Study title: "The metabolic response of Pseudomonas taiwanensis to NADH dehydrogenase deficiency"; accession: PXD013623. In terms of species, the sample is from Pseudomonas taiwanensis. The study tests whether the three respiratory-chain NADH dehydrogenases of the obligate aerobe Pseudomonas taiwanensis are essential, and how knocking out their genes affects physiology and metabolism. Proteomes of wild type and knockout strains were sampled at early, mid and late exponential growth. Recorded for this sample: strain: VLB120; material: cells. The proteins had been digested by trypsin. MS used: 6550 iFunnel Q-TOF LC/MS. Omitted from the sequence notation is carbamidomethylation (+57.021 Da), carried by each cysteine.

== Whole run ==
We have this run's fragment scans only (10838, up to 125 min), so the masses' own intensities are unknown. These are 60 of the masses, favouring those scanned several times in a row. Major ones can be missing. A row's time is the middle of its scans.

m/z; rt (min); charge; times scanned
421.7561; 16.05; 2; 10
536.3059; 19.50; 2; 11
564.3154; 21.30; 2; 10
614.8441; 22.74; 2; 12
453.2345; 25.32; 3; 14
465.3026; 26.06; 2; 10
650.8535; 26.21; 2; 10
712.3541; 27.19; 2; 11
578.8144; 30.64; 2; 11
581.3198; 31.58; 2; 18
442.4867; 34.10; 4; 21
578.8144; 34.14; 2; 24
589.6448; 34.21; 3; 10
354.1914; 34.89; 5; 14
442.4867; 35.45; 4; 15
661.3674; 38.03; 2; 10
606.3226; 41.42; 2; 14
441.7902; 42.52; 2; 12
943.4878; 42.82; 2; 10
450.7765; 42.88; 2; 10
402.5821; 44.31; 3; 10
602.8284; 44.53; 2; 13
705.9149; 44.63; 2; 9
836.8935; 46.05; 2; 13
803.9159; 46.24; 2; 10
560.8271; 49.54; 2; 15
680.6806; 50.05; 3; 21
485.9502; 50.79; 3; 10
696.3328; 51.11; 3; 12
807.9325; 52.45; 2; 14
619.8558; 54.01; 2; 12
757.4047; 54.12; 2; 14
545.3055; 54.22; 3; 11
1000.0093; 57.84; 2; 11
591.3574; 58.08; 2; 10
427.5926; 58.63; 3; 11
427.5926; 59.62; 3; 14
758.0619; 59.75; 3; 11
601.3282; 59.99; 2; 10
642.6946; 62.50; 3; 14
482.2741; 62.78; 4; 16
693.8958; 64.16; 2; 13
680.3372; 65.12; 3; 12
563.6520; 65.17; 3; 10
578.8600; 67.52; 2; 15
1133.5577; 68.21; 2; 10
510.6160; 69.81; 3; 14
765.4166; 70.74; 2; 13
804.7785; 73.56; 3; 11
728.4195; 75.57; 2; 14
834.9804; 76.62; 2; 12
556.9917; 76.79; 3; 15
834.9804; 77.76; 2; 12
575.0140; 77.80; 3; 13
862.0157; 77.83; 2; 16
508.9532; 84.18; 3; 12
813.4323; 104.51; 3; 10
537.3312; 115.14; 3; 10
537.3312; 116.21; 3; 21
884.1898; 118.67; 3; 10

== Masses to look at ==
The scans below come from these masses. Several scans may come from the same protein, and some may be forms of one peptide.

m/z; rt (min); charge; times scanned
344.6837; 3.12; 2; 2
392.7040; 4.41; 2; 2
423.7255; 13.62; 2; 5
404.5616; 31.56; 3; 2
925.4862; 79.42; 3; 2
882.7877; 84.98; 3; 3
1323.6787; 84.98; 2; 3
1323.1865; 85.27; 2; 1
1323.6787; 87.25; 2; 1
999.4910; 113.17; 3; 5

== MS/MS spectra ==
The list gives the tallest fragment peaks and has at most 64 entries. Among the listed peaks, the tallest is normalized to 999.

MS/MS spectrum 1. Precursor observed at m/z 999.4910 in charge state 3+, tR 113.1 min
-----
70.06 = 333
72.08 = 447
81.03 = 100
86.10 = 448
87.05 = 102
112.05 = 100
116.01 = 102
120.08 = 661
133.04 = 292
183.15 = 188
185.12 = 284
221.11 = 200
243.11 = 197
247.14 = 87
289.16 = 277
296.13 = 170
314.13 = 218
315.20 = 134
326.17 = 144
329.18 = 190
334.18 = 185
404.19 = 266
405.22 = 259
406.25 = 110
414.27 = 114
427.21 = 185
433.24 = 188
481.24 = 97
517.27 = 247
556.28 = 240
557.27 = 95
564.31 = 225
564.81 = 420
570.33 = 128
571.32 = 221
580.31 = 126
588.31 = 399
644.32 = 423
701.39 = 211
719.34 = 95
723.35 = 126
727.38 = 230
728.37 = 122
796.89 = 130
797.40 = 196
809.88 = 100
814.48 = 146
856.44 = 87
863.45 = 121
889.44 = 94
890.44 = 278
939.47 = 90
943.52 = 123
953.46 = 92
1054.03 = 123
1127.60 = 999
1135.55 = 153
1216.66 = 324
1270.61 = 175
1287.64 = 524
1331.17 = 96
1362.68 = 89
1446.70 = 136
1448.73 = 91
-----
Best hit: YGLVFFYPLDFTFVCPSELIALDNR [very strong, 99%]
Identified fragments:
-----
70.06 = 333 imm P
72.08 = 447 imm V
81.03 = 100 unknown
86.10 = 448 imm L/I
87.05 = 102 imm N
112.05 = 100 unknown
116.01 = 102 unknown
120.08 = 661 imm F
133.04 = 292 imm C(cam)
183.15 = 188 unknown
185.12 = 284 unknown
221.11 = 200 unknown
243.11 = 197 unknown
247.14 = 87 int(VF)
289.16 = 277 y2
296.13 = 170 int(PSE-H2O)
314.13 = 218 int(PSE)
315.20 = 134 unknown
326.17 = 144 int(PLD)
329.18 = 190 unknown
334.18 = 185 b3
404.19 = 266 y3
405.22 = 259 unknown
406.25 = 110 unknown
414.27 = 114 unknown
427.21 = 185 int(PSEL)
433.24 = 188 b4
481.24 = 97 unknown
517.27 = 247 y4
556.28 = 240 unknown
557.27 = 95 int(VFFY)
564.31 = 225 y10(2+)
564.81 = 420 unknown
570.33 = 128 unknown
571.32 = 221 unknown
580.31 = 126 b5
588.31 = 399 y5
644.32 = 423 y11(2+)
701.39 = 211 y6
719.34 = 95 unknown
723.35 = 126 unknown
727.38 = 230 b6
728.37 = 122 unknown
796.89 = 130 unknown
797.40 = 196 unknown
809.88 = 100 unknown
814.48 = 146 y7
856.44 = 87 unknown
863.45 = 121 unknown
889.44 = 94 unknown
890.44 = 278 b7
939.47 = 90 unknown
943.52 = 123 y8
953.46 = 92 unknown
1054.03 = 123 y18(2+)
1127.60 = 999 y10
1135.55 = 153 y19(2+)
1216.66 = 324 unknown
1270.61 = 175 y11-NH3
1287.64 = 524 y11
1331.17 = 96 unknown
1362.68 = 89 b11
1446.70 = 136 unknown
1448.73 = 91 unknown
-----

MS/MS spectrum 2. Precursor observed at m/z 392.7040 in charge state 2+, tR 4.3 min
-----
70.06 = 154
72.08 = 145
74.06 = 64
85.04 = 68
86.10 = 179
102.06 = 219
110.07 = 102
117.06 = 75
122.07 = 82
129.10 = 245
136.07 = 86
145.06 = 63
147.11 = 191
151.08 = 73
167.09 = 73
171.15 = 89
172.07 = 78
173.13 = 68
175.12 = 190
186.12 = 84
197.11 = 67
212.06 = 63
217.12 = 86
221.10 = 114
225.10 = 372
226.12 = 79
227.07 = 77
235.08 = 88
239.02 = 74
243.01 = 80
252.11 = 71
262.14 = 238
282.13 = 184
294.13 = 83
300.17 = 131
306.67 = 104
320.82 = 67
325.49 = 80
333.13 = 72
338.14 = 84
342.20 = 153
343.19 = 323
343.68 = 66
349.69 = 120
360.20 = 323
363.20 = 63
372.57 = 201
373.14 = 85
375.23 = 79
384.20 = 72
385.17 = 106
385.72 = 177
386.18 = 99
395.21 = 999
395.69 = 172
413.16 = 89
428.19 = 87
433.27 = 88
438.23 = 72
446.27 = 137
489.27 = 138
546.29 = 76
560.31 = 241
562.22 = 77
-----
Best hit: SHNASLR [strong, 90%]
Identified fragments:
-----
70.06 = 154 unknown
72.08 = 145 unknown
74.06 = 64 unknown
85.04 = 68 unknown
86.10 = 179 imm L/I
102.06 = 219 unknown
110.07 = 102 imm H
117.06 = 75 unknown
122.07 = 82 unknown
129.10 = 245 unknown
136.07 = 86 unknown
145.06 = 63 unknown
147.11 = 191 unknown
151.08 = 73 unknown
167.09 = 73 unknown
171.15 = 89 unknown
172.07 = 78 unknown
173.13 = 68 unknown
175.12 = 190 y1
186.12 = 84 unknown
197.11 = 67 a2
212.06 = 63 unknown
217.12 = 86 unknown
221.10 = 114 unknown
225.10 = 372 b2
226.12 = 79 unknown
227.07 = 77 unknown
235.08 = 88 unknown
239.02 = 74 unknown
243.01 = 80 unknown
252.11 = 71 unknown
262.14 = 238 unknown
282.13 = 184 unknown
294.13 = 83 unknown
300.17 = 131 unknown
306.67 = 104 unknown
320.82 = 67 unknown
325.49 = 80 unknown
333.13 = 72 unknown
338.14 = 84 unknown
342.20 = 153 unknown
343.19 = 323 unknown
343.68 = 66 unknown
349.69 = 120 unknown
360.20 = 323 unknown
363.20 = 63 unknown
372.57 = 201 unknown
373.14 = 85 unknown
375.23 = 79 y3
384.20 = 72 p-NH3(2+)
385.17 = 106 unknown
385.72 = 177 unknown
386.18 = 99 unknown
395.21 = 999 unknown
395.69 = 172 unknown
413.16 = 89 unknown
428.19 = 87 unknown
433.27 = 88 unknown
438.23 = 72 unknown
446.27 = 137 y4
489.27 = 138 unknown
546.29 = 76 unknown
560.31 = 241 y5
562.22 = 77 unknown
-----

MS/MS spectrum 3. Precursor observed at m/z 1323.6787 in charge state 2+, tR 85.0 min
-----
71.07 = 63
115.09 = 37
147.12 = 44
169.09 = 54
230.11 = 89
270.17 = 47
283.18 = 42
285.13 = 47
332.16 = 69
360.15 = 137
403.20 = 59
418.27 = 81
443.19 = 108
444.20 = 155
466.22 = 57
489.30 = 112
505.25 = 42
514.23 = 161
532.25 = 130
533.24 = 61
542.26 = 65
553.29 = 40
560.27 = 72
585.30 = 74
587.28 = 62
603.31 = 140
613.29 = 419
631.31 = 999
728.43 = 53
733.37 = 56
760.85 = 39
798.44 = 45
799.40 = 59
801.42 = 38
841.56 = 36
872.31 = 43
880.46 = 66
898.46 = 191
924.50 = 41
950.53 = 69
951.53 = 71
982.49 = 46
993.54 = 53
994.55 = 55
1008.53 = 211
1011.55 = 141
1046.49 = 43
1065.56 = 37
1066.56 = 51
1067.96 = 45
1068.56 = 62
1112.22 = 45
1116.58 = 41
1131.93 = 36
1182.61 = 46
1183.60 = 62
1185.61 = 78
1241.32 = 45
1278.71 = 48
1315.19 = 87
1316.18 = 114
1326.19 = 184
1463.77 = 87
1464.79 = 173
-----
Best hit: APDFTVPAVLGN[Deamidated]GEIVDSFNLASAIK [strong, 85%]
Identified fragments:
-----
71.07 = 63 unknown
115.09 = 37 unknown
147.12 = 44 y1
169.09 = 54 b2
230.11 = 89 int(ASA)
270.17 = 47 unknown
283.18 = 42 unknown
285.13 = 47 unknown
332.16 = 69 unknown
360.15 = 137 int(PDF)
403.20 = 59 unknown
418.27 = 81 y4
443.19 = 108 unknown
444.20 = 155 unknown
466.22 = 57 unknown
489.30 = 112 y5
505.25 = 42 unknown
514.23 = 161 b5-H2O
532.25 = 130 unknown
533.24 = 61 unknown
542.26 = 65 unknown
553.29 = 40 unknown
560.27 = 72 int(PDFTV)
585.30 = 74 unknown
587.28 = 62 unknown
603.31 = 140 a6
613.29 = 419 b6-H2O
631.31 = 999 b6
728.43 = 53 unknown
733.37 = 56 unknown
760.85 = 39 unknown
798.44 = 45 unknown
799.40 = 59 b8
801.42 = 38 unknown
841.56 = 36 unknown
872.31 = 43 unknown
880.46 = 66 b9-H2O
898.46 = 191 b9
924.50 = 41 y18(2+)
950.53 = 69 y9
951.53 = 71 y9+i
982.49 = 46 unknown
993.54 = 53 b10-H2O
994.55 = 55 b10-H2O+i
1008.53 = 211 y20(2+)
1011.55 = 141 b10
1046.49 = 43 unknown
1065.56 = 37 y10
1066.56 = 51 unknown
1067.96 = 45 unknown
1068.56 = 62 b11
1112.22 = 45 unknown
1116.58 = 41 unknown
1131.93 = 36 unknown
1182.61 = 46 unknown
1183.60 = 62 b12
1185.61 = 78 unknown
1241.32 = 45 unknown
1278.71 = 48 unknown
1315.19 = 87 p-NH3(2+)
1316.18 = 114 unknown
1326.19 = 184 unknown
1463.77 = 87 y14
1464.79 = 173 unknown
-----

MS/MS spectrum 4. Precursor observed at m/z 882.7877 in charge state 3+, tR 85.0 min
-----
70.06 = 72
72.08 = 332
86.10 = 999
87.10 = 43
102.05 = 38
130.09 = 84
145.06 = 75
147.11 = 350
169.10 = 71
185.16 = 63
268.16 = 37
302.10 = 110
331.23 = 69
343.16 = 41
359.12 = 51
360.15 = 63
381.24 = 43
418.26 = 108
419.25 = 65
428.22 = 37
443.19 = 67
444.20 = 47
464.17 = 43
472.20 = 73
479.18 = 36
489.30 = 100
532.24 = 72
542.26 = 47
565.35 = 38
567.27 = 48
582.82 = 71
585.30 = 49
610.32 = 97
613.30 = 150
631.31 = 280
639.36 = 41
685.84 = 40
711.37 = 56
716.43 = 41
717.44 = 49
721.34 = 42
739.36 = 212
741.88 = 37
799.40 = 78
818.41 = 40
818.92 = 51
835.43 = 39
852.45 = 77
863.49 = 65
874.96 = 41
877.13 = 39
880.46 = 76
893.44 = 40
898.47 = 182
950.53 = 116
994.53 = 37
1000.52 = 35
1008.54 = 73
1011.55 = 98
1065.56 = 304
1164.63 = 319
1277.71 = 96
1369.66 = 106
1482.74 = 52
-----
The same neutral mass as scan 3, at another charge and at about the same time. Recurring here: scan 3's b9, b10, y1, y4, y5, y9, y10 and y20(2+).
Best hit: APDFTVPAVLGN[Deamidated]GEIVDSFNLASAIK [strong, 95%]
Identified fragments:
-----
70.06 = 72 imm P
72.08 = 332 imm V
86.10 = 999 imm L/I
87.10 = 43 imm L/I+i
102.05 = 38 imm E
130.09 = 84 y1-NH3
145.06 = 75 unknown
147.11 = 350 y1
169.10 = 71 b2
185.16 = 63 unknown
268.16 = 37 int(VPA)
302.10 = 110 int(N[Deamidated]GE)
331.23 = 69 y3
343.16 = 41 int(LGN[Deamidated]G)
359.12 = 51 int(GN[Deamidated]GE)
360.15 = 63 int(PDF)
381.24 = 43 unknown
418.26 = 108 y4
419.25 = 65 unknown
428.22 = 37 unknown
443.19 = 67 unknown
444.20 = 47 unknown
464.17 = 43 int(DSFN)
472.20 = 73 unknown
479.18 = 36 unknown
489.30 = 100 y5
532.24 = 72 b5
542.26 = 47 unknown
565.35 = 38 unknown
567.27 = 48 unknown
582.82 = 71 y11(2+)
585.30 = 49 unknown
610.32 = 97 unknown
613.30 = 150 b6-H2O
631.31 = 280 b6
639.36 = 41 y12(2+)
685.84 = 40 unknown
711.37 = 56 unknown
716.43 = 41 y7
717.44 = 49 unknown
721.34 = 42 unknown
739.36 = 212 unknown
741.88 = 37 unknown
799.40 = 78 b8
818.41 = 40 y16(2+)
818.92 = 51 y16(2+)+i
835.43 = 39 unknown
852.45 = 77 unknown
863.49 = 65 y8
874.96 = 41 y17(2+)
877.13 = 39 p-NH3(3+)
880.46 = 76 b9-H2O
893.44 = 40 unknown
898.47 = 182 b9
950.53 = 116 y9
994.53 = 37 unknown
1000.52 = 35 unknown
1008.54 = 73 y20(2+)
1011.55 = 98 b10
1065.56 = 304 y10
1164.63 = 319 y11
1277.71 = 96 y12
1369.66 = 106 b14
1482.74 = 52 b15
-----

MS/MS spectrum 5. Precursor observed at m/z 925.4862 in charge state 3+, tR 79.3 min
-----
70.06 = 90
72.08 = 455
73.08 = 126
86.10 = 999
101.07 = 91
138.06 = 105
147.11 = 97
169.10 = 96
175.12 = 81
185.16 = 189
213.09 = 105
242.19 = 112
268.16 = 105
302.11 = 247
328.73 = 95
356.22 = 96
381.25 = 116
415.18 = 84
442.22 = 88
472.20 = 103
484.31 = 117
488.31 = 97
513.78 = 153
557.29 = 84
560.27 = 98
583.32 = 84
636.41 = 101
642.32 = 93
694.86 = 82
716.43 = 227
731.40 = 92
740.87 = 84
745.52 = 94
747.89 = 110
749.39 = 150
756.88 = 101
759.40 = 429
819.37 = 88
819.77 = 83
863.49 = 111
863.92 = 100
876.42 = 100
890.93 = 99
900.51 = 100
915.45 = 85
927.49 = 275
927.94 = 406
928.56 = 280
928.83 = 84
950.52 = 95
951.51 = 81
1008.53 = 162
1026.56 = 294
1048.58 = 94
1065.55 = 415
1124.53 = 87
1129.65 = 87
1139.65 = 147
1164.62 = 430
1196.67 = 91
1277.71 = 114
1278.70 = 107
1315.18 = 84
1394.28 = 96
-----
Relative to scan 3, the neutral mass is about 128.09 Da heavier. Recurring here: scan 3's y1, y9, y10 and y20(2+). Moved by the same mass: scan 3's b6 to 759.40 (b7 here), b8 to 927.49 (b9 here), b9 to 1026.56 (b10 here), b10 to 1139.65 (b11 here), b11 to 1196.67 (b12 here).
Best hit: KAPDFTVPAVLGN[Deamidated]GEIVDSFNLASAIK [strong, 85%]
Identified fragments:
-----
70.06 = 90 imm P
72.08 = 455 imm V
73.08 = 126 unknown
86.10 = 999 imm L/I
101.07 = 91 unknown
138.06 = 105 unknown
147.11 = 97 y1
169.10 = 96 int(AP)
175.12 = 81 unknown
185.16 = 189 unknown
213.09 = 105 unknown
242.19 = 112 y2-H2O
268.16 = 105 int(VPA)
302.11 = 247 unknown
328.73 = 95 unknown
356.22 = 96 unknown
381.25 = 116 int(PAVL)
415.18 = 84 int(N[Deamidated]GEI)
442.22 = 88 unknown
472.20 = 103 unknown
484.31 = 117 unknown
488.31 = 97 unknown
513.78 = 153 b10(2+)
557.29 = 84 unknown
560.27 = 98 int(PDFTV)
583.32 = 84 unknown
636.41 = 101 unknown
642.32 = 93 b6-H2O
694.86 = 82 unknown
716.43 = 227 y7
731.40 = 92 a7
740.87 = 84 b15-NH3(2+)
745.52 = 94 unknown
747.89 = 110 unknown
749.39 = 150 b15(2+)
756.88 = 101 unknown
759.40 = 429 b7
819.37 = 88 unknown
819.77 = 83 unknown
863.49 = 111 y8
863.92 = 100 unknown
876.42 = 100 unknown
890.93 = 99 unknown
900.51 = 100 unknown
915.45 = 85 unknown
927.49 = 275 b9
927.94 = 406 unknown
928.56 = 280 unknown
928.83 = 84 unknown
950.52 = 95 y9
951.51 = 81 y19-NH3(2+)
1008.53 = 162 y20(2+)
1026.56 = 294 b10
1048.58 = 94 unknown
1065.55 = 415 y10
1124.53 = 87 unknown
1129.65 = 87 unknown
1139.65 = 147 b11
1164.62 = 430 y11
1196.67 = 91 b12
1277.71 = 114 y12
1278.70 = 107 unknown
1315.18 = 84 y26-NH3(2+)
1394.28 = 96 unknown
-----

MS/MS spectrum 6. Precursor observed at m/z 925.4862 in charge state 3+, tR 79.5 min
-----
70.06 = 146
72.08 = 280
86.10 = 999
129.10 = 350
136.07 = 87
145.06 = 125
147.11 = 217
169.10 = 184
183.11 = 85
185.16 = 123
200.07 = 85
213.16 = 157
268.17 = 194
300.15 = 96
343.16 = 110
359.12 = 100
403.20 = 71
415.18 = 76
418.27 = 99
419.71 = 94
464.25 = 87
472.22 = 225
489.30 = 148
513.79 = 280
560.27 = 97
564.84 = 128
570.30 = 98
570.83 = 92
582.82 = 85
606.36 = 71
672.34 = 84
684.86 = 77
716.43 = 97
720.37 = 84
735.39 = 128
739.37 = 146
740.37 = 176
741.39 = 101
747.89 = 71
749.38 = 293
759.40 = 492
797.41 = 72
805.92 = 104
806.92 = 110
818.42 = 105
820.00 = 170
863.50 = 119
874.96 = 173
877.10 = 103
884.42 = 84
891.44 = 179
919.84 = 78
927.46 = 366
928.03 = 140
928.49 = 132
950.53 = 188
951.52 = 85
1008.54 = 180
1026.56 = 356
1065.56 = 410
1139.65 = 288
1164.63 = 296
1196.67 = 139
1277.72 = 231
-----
The same precursor as scan 5 and at about the same time. The peaks in common include scan 5's y1, y7, y8, y9, y10, y11, y12 and y20(2+).
Best hit: KAPDFTVPAVLGN[Deamidated]GEIVDSFNLASAIK [strong, 95%]
Identified fragments:
-----
70.06 = 146 imm P
72.08 = 280 imm V
86.10 = 999 imm L/I
129.10 = 350 y1-H2O
136.07 = 87 unknown
145.06 = 125 unknown
147.11 = 217 y1
169.10 = 184 int(AP)
183.11 = 85 b2-NH3
185.16 = 123 unknown
200.07 = 85 unknown
213.16 = 157 int(VL)
268.17 = 194 int(VPA)
300.15 = 96 unknown
343.16 = 110 unknown
359.12 = 100 int(GN[Deamidated]GE)
403.20 = 71 unknown
415.18 = 76 unknown
418.27 = 99 y4
419.71 = 94 unknown
464.25 = 87 b9(2+)
472.22 = 225 unknown
489.30 = 148 y5
513.79 = 280 b10(2+)
560.27 = 97 unknown
564.84 = 128 unknown
570.30 = 98 unknown
570.83 = 92 unknown
582.82 = 85 y11(2+)
606.36 = 71 unknown
672.34 = 84 unknown
684.86 = 77 b14(2+)
716.43 = 97 y7
720.37 = 84 unknown
735.39 = 128 unknown
739.37 = 146 unknown
740.37 = 176 b15-H2O(2+)
741.39 = 101 b7-H2O
747.89 = 71 unknown
749.38 = 293 b15(2+)
759.40 = 492 b7
797.41 = 72 b16-NH3(2+)
805.92 = 104 b16(2+)
806.92 = 110 unknown
818.42 = 105 y16(2+)
820.00 = 170 unknown
863.50 = 119 y8
874.96 = 173 y17(2+)
877.10 = 103 unknown
884.42 = 84 unknown
891.44 = 179 unknown
919.84 = 78 unknown
927.46 = 366 unknown
928.03 = 140 unknown
928.49 = 132 unknown
950.53 = 188 y9
951.52 = 85 unknown
1008.54 = 180 y20(2+)
1026.56 = 356 b10
1065.56 = 410 y10
1139.65 = 288 b11
1164.63 = 296 y11
1196.67 = 139 b12
1277.72 = 231 y12
-----

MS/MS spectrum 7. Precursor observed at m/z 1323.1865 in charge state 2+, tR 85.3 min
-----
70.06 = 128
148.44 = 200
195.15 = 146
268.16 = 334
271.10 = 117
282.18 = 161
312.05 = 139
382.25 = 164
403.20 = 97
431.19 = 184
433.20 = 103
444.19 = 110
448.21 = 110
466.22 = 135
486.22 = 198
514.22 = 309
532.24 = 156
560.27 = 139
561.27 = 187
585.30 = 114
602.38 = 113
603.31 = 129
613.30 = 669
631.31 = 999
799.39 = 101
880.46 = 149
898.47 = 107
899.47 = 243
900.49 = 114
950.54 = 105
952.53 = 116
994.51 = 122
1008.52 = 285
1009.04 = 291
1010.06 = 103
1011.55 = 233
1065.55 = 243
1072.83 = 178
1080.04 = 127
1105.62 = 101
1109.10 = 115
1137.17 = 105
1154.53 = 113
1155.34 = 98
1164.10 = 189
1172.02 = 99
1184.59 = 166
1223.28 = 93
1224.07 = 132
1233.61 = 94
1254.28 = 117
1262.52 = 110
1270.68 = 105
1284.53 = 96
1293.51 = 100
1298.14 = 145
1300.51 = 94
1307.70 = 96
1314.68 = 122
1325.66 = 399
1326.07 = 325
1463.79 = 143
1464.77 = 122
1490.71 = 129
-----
Relative to scan 4, this peptide measures about 0.98 Da lighter. Shared peaks include scan 4's b5, b6, b8, b9, b10, y9 and y10.
Best hit: APDFTVPAVLGNGEIVDSFNLASAIK [strong, 90%]
Identified fragments:
-----
70.06 = 128 imm P
148.44 = 200 unknown
195.15 = 146 unknown
268.16 = 334 int(VPA)
271.10 = 117 unknown
282.18 = 161 unknown
312.05 = 139 unknown
382.25 = 164 unknown
403.20 = 97 unknown
431.19 = 184 b4
433.20 = 103 unknown
444.19 = 110 unknown
448.21 = 110 unknown
466.22 = 135 unknown
486.22 = 198 unknown
514.22 = 309 b5-H2O
532.24 = 156 b5
560.27 = 139 int(PDFTV)
561.27 = 187 unknown
585.30 = 114 unknown
602.38 = 113 y6
603.31 = 129 unknown
613.30 = 669 b6-H2O
631.31 = 999 b6
799.39 = 101 b8
880.46 = 149 b9-H2O
898.47 = 107 b9
899.47 = 243 unknown
900.49 = 114 unknown
950.54 = 105 y9
952.53 = 116 unknown
994.51 = 122 unknown
1008.52 = 285 unknown
1009.04 = 291 unknown
1010.06 = 103 unknown
1011.55 = 233 b10
1065.55 = 243 y10
1072.83 = 178 unknown
1080.04 = 127 unknown
1105.62 = 101 unknown
1109.10 = 115 unknown
1137.17 = 105 unknown
1154.53 = 113 unknown
1155.34 = 98 unknown
1164.10 = 189 unknown
1172.02 = 99 unknown
1184.59 = 166 unknown
1223.28 = 93 unknown
1224.07 = 132 unknown
1233.61 = 94 unknown
1254.28 = 117 unknown
1262.52 = 110 unknown
1270.68 = 105 unknown
1284.53 = 96 unknown
1293.51 = 100 unknown
1298.14 = 145 unknown
1300.51 = 94 unknown
1307.70 = 96 unknown
1314.68 = 122 p-NH3(2+)
1325.66 = 399 unknown
1326.07 = 325 unknown
1463.79 = 143 y14
1464.77 = 122 unknown
1490.71 = 129 unknown
-----

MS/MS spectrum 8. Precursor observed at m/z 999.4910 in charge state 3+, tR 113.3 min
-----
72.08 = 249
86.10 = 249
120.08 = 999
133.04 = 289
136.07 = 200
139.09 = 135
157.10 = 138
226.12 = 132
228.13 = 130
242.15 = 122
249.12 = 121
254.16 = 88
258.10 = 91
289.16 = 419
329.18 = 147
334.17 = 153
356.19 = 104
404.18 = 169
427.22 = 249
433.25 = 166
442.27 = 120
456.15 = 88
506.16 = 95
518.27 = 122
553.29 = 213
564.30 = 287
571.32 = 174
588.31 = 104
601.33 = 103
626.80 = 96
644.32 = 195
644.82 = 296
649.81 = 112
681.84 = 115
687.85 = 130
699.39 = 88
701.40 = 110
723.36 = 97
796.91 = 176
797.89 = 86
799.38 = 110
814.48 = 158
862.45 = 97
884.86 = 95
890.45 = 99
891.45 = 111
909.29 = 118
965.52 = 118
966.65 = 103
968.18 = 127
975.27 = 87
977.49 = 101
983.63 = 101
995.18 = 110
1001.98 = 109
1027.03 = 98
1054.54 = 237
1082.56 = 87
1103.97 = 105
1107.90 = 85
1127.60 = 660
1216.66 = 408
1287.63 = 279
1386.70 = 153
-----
The same precursor as scan 1 and at about the same time. The peaks in common include that scan's y3, y5, y6, y7, y10, y10(2+), y11 and y11(2+).
Best hit: YGLVFFYPLDFTFVCPSELIALDNR [very strong, 99%]
Identified fragments:
-----
72.08 = 249 imm V
86.10 = 249 imm L/I
120.08 = 999 imm F
133.04 = 289 imm C(cam)
136.07 = 200 imm Y
139.09 = 135 unknown
157.10 = 138 unknown
226.12 = 132 unknown
228.13 = 130 unknown
242.15 = 122 unknown
249.12 = 121 int(FT)
254.16 = 88 unknown
258.10 = 91 unknown
289.16 = 419 y2
329.18 = 147 unknown
334.17 = 153 b3
356.19 = 104 unknown
404.18 = 169 y3
427.22 = 249 int(PSEL)
433.25 = 166 b4
442.27 = 120 unknown
456.15 = 88 unknown
506.16 = 95 unknown
518.27 = 122 unknown
553.29 = 213 unknown
564.30 = 287 y10(2+)
571.32 = 174 unknown
588.31 = 104 y5
601.33 = 103 unknown
626.80 = 96 unknown
644.32 = 195 y11(2+)
644.82 = 296 y11(2+)+i
649.81 = 112 unknown
681.84 = 115 unknown
687.85 = 130 unknown
699.39 = 88 unknown
701.40 = 110 y6
723.36 = 97 unknown
796.91 = 176 unknown
797.89 = 86 unknown
799.38 = 110 unknown
814.48 = 158 y7
862.45 = 97 unknown
884.86 = 95 unknown
890.45 = 99 b7
891.45 = 111 y15(2+)
909.29 = 118 unknown
965.52 = 118 unknown
966.65 = 103 unknown
968.18 = 127 unknown
975.27 = 87 unknown
977.49 = 101 unknown
983.63 = 101 unknown
995.18 = 110 unknown
1001.98 = 109 unknown
1027.03 = 98 unknown
1054.54 = 237 unknown
1082.56 = 87 b9-H2O
1103.97 = 105 unknown
1107.90 = 85 unknown
1127.60 = 660 y10
1216.66 = 408 unknown
1287.63 = 279 y11
1386.70 = 153 y12
-----

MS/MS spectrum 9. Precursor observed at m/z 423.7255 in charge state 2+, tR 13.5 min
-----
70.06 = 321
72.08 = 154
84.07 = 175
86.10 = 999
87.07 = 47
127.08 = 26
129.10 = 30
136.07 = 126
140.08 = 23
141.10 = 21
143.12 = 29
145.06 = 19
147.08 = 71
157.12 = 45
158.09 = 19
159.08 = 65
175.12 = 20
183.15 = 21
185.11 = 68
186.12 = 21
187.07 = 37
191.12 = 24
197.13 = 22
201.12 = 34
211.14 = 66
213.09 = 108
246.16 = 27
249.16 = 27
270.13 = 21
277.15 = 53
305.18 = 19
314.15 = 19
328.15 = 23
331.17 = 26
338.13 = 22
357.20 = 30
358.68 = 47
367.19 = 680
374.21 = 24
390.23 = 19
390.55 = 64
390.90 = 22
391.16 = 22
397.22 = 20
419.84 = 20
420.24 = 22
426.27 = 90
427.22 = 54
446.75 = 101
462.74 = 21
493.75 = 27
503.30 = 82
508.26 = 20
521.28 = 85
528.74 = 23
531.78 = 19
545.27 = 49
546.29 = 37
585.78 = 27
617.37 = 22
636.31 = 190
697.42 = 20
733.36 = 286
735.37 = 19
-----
Best hit: IPDFQAR [very strong, 99%]
Identified fragments:
-----
70.06 = 321 imm P
72.08 = 154 unknown
84.07 = 175 unknown
86.10 = 999 imm L/I
87.07 = 47 unknown
127.08 = 26 unknown
129.10 = 30 unknown
136.07 = 126 unknown
140.08 = 23 unknown
141.10 = 21 unknown
143.12 = 29 unknown
145.06 = 19 unknown
147.08 = 71 unknown
157.12 = 45 unknown
158.09 = 19 y1-NH3
159.08 = 65 unknown
175.12 = 20 y1
183.15 = 21 a2
185.11 = 68 unknown
186.12 = 21 unknown
187.07 = 37 unknown
191.12 = 24 unknown
197.13 = 22 unknown
201.12 = 34 unknown
211.14 = 66 b2
213.09 = 108 int(PD)
246.16 = 27 y2
249.16 = 27 unknown
270.13 = 21 unknown
277.15 = 53 unknown
305.18 = 19 unknown
314.15 = 19 unknown
328.15 = 23 unknown
331.17 = 26 unknown
338.13 = 22 unknown
357.20 = 30 unknown
358.68 = 47 unknown
367.19 = 680 y6(2+)
374.21 = 24 y3
390.23 = 19 unknown
390.55 = 64 unknown
390.90 = 22 unknown
391.16 = 22 unknown
397.22 = 20 unknown
419.84 = 20 unknown
420.24 = 22 unknown
426.27 = 90 unknown
427.22 = 54 unknown
446.75 = 101 unknown
462.74 = 21 unknown
493.75 = 27 unknown
503.30 = 82 unknown
508.26 = 20 unknown
521.28 = 85 y4
528.74 = 23 unknown
531.78 = 19 unknown
545.27 = 49 unknown
546.29 = 37 unknown
585.78 = 27 unknown
617.37 = 22 unknown
636.31 = 190 y5
697.42 = 20 unknown
733.36 = 286 y6
735.37 = 19 unknown
-----

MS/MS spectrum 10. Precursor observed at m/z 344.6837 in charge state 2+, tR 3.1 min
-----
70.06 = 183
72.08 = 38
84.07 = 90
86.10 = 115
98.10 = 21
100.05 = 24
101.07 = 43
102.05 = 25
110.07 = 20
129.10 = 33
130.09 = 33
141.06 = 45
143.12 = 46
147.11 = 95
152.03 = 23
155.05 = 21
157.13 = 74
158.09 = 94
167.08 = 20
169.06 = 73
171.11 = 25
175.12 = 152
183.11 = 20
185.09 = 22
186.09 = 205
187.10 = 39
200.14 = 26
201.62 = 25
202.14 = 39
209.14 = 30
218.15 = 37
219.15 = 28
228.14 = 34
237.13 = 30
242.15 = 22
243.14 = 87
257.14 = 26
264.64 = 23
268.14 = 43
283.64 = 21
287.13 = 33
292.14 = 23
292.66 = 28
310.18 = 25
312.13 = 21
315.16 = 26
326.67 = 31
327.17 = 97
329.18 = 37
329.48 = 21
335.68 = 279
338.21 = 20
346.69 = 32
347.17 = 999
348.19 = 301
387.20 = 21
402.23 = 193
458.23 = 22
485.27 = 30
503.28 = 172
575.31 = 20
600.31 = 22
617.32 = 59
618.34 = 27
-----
Best hit: ANTPSAK [strong, 95%]
Identified fragments:
-----
70.06 = 183 unknown
72.08 = 38 unknown
84.07 = 90 unknown
86.10 = 115 unknown
98.10 = 21 unknown
100.05 = 24 unknown
101.07 = 43 unknown
102.05 = 25 unknown
110.07 = 20 unknown
129.10 = 33 y1-H2O
130.09 = 33 y1-NH3
141.06 = 45 unknown
143.12 = 46 unknown
147.11 = 95 y1
152.03 = 23 unknown
155.05 = 21 unknown
157.13 = 74 unknown
158.09 = 94 unknown
167.08 = 20 unknown
169.06 = 73 b2-NH3
171.11 = 25 unknown
175.12 = 152 unknown
183.11 = 20 unknown
185.09 = 22 unknown
186.09 = 205 b2
187.10 = 39 unknown
200.14 = 26 y2-H2O
201.62 = 25 y4(2+)
202.14 = 39 unknown
209.14 = 30 unknown
218.15 = 37 y2
219.15 = 28 unknown
228.14 = 34 unknown
237.13 = 30 unknown
242.15 = 22 unknown
243.14 = 87 y5-H2O(2+)
257.14 = 26 unknown
264.64 = 23 unknown
268.14 = 43 unknown
283.64 = 21 unknown
287.13 = 33 b3
292.14 = 23 unknown
292.66 = 28 unknown
310.18 = 25 unknown
312.13 = 21 unknown
315.16 = 26 unknown
326.67 = 31 unknown
327.17 = 97 unknown
329.18 = 37 unknown
329.48 = 21 unknown
335.68 = 279 p-H2O(2+)
338.21 = 20 unknown
346.69 = 32 unknown
347.17 = 999 unknown
348.19 = 301 unknown
387.20 = 21 unknown
402.23 = 193 y4
458.23 = 22 unknown
485.27 = 30 y5-H2O
503.28 = 172 y5
575.31 = 20 unknown
600.31 = 22 y6-NH3
617.32 = 59 y6
618.34 = 27 unknown
-----

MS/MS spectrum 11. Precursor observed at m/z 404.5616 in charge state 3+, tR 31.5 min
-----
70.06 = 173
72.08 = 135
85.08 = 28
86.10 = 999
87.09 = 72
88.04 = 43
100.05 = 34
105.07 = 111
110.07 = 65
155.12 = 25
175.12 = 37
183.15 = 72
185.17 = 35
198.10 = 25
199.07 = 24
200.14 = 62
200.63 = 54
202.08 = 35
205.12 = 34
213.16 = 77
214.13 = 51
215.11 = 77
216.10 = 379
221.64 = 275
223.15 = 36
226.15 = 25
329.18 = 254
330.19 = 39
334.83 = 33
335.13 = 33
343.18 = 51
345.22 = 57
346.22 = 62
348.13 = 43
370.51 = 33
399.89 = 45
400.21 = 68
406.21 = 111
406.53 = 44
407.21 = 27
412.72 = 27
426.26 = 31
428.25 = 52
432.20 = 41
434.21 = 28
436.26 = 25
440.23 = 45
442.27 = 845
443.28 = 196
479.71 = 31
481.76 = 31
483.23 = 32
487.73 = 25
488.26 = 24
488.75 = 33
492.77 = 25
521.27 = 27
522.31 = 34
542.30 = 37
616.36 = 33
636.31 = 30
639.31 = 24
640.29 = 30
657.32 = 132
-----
Best hit: SQIVNDLPLGR [very strong, 99%]
Identified fragments:
-----
70.06 = 173 imm P
72.08 = 135 imm V
85.08 = 28 unknown
86.10 = 999 imm L/I
87.09 = 72 unknown
88.04 = 43 imm D
100.05 = 34 unknown
105.07 = 111 unknown
110.07 = 65 unknown
155.12 = 25 unknown
175.12 = 37 y1
183.15 = 72 unknown
185.17 = 35 unknown
198.10 = 25 unknown
199.07 = 24 b2-NH3
200.14 = 62 unknown
200.63 = 54 unknown
202.08 = 35 unknown
205.12 = 34 unknown
213.16 = 77 int(IV)
214.13 = 51 unknown
215.11 = 77 y2-NH3
216.10 = 379 b2
221.64 = 275 y4(2+)
223.15 = 36 unknown
226.15 = 25 unknown
329.18 = 254 b3
330.19 = 39 unknown
334.83 = 33 unknown
335.13 = 33 unknown
343.18 = 51 unknown
345.22 = 57 y3
346.22 = 62 unknown
348.13 = 43 unknown
370.51 = 33 unknown
399.89 = 45 unknown
400.21 = 68 unknown
406.21 = 111 unknown
406.53 = 44 unknown
407.21 = 27 unknown
412.72 = 27 unknown
426.26 = 31 unknown
428.25 = 52 b4
432.20 = 41 unknown
434.21 = 28 unknown
436.26 = 25 unknown
440.23 = 45 unknown
442.27 = 845 y4
443.28 = 196 unknown
479.71 = 31 unknown
481.76 = 31 unknown
483.23 = 32 unknown
487.73 = 25 unknown
488.26 = 24 unknown
488.75 = 33 unknown
492.77 = 25 unknown
521.27 = 27 unknown
522.31 = 34 unknown
542.30 = 37 b5
616.36 = 33 unknown
636.31 = 30 unknown
639.31 = 24 b6-H2O
640.29 = 30 b6-NH3
657.32 = 132 b6
-----

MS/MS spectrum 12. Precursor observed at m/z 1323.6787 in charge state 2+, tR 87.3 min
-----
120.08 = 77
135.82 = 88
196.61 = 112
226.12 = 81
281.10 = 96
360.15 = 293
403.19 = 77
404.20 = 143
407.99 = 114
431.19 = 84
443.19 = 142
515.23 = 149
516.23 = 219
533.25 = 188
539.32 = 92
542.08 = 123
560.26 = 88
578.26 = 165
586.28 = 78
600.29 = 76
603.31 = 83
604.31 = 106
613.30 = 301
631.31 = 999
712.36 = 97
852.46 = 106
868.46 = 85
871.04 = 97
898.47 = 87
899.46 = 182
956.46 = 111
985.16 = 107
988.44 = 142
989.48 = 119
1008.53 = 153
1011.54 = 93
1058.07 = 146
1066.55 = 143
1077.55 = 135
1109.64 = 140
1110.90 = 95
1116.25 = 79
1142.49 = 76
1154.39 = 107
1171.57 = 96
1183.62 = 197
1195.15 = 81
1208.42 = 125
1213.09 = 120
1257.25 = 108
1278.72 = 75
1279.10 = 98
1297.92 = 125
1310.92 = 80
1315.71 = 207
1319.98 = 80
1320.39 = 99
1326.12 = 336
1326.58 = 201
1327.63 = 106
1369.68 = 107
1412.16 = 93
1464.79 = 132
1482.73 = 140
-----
Best hit: no peptide assigned

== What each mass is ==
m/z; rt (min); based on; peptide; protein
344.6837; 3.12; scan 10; ANTPSAK; rpsT
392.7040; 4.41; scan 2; SHNASLR; rpsT
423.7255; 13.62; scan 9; IPDFQAR; Thioredoxin peroxidase (A0ABR6VCC7)
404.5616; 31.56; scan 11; SQIVNDLPLGR; Thioredoxin peroxidase (A0ABR6VCC7)
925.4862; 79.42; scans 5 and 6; KAPDFTVPAVLGN[Deamidated]GEIVDSFNLASAIK; Thioredoxin peroxidase (A0ABR6VCC7)
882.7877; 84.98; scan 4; APDFTVPAVLGN[Deamidated]GEIVDSFNLASAIK; Thioredoxin peroxidase (A0ABR6VCC7)
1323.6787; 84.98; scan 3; APDFTVPAVLGN[Deamidated]GEIVDSFNLASAIK; Thioredoxin peroxidase (A0ABR6VCC7)
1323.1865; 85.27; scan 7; APDFTVPAVLGNGEIVDSFNLASAIK; Thioredoxin peroxidase (A0ABR6VCC7)
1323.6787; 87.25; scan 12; unassigned; -
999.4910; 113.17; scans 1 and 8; YGLVFFYPLDFTFVCPSELIALDNR; Thioredoxin peroxidase (A0ABR6VCC7)

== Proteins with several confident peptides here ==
- Scans 1, 3, 4, 5, 6, 7, 8, 9 and 11: 5 peptides of Thioredoxin peroxidase (HU747_21535, A0ABR6VCC7). These scans cover residues 8-34, 37-68 and 139-149 of its 200 residues.
- Scans 2 and 10: 2 peptides of Small ribosomal subunit protein bS20 (rpsT, A0ABR6V7Z6). These scans cover residues 2-8 and 19-25 of its 92 residues.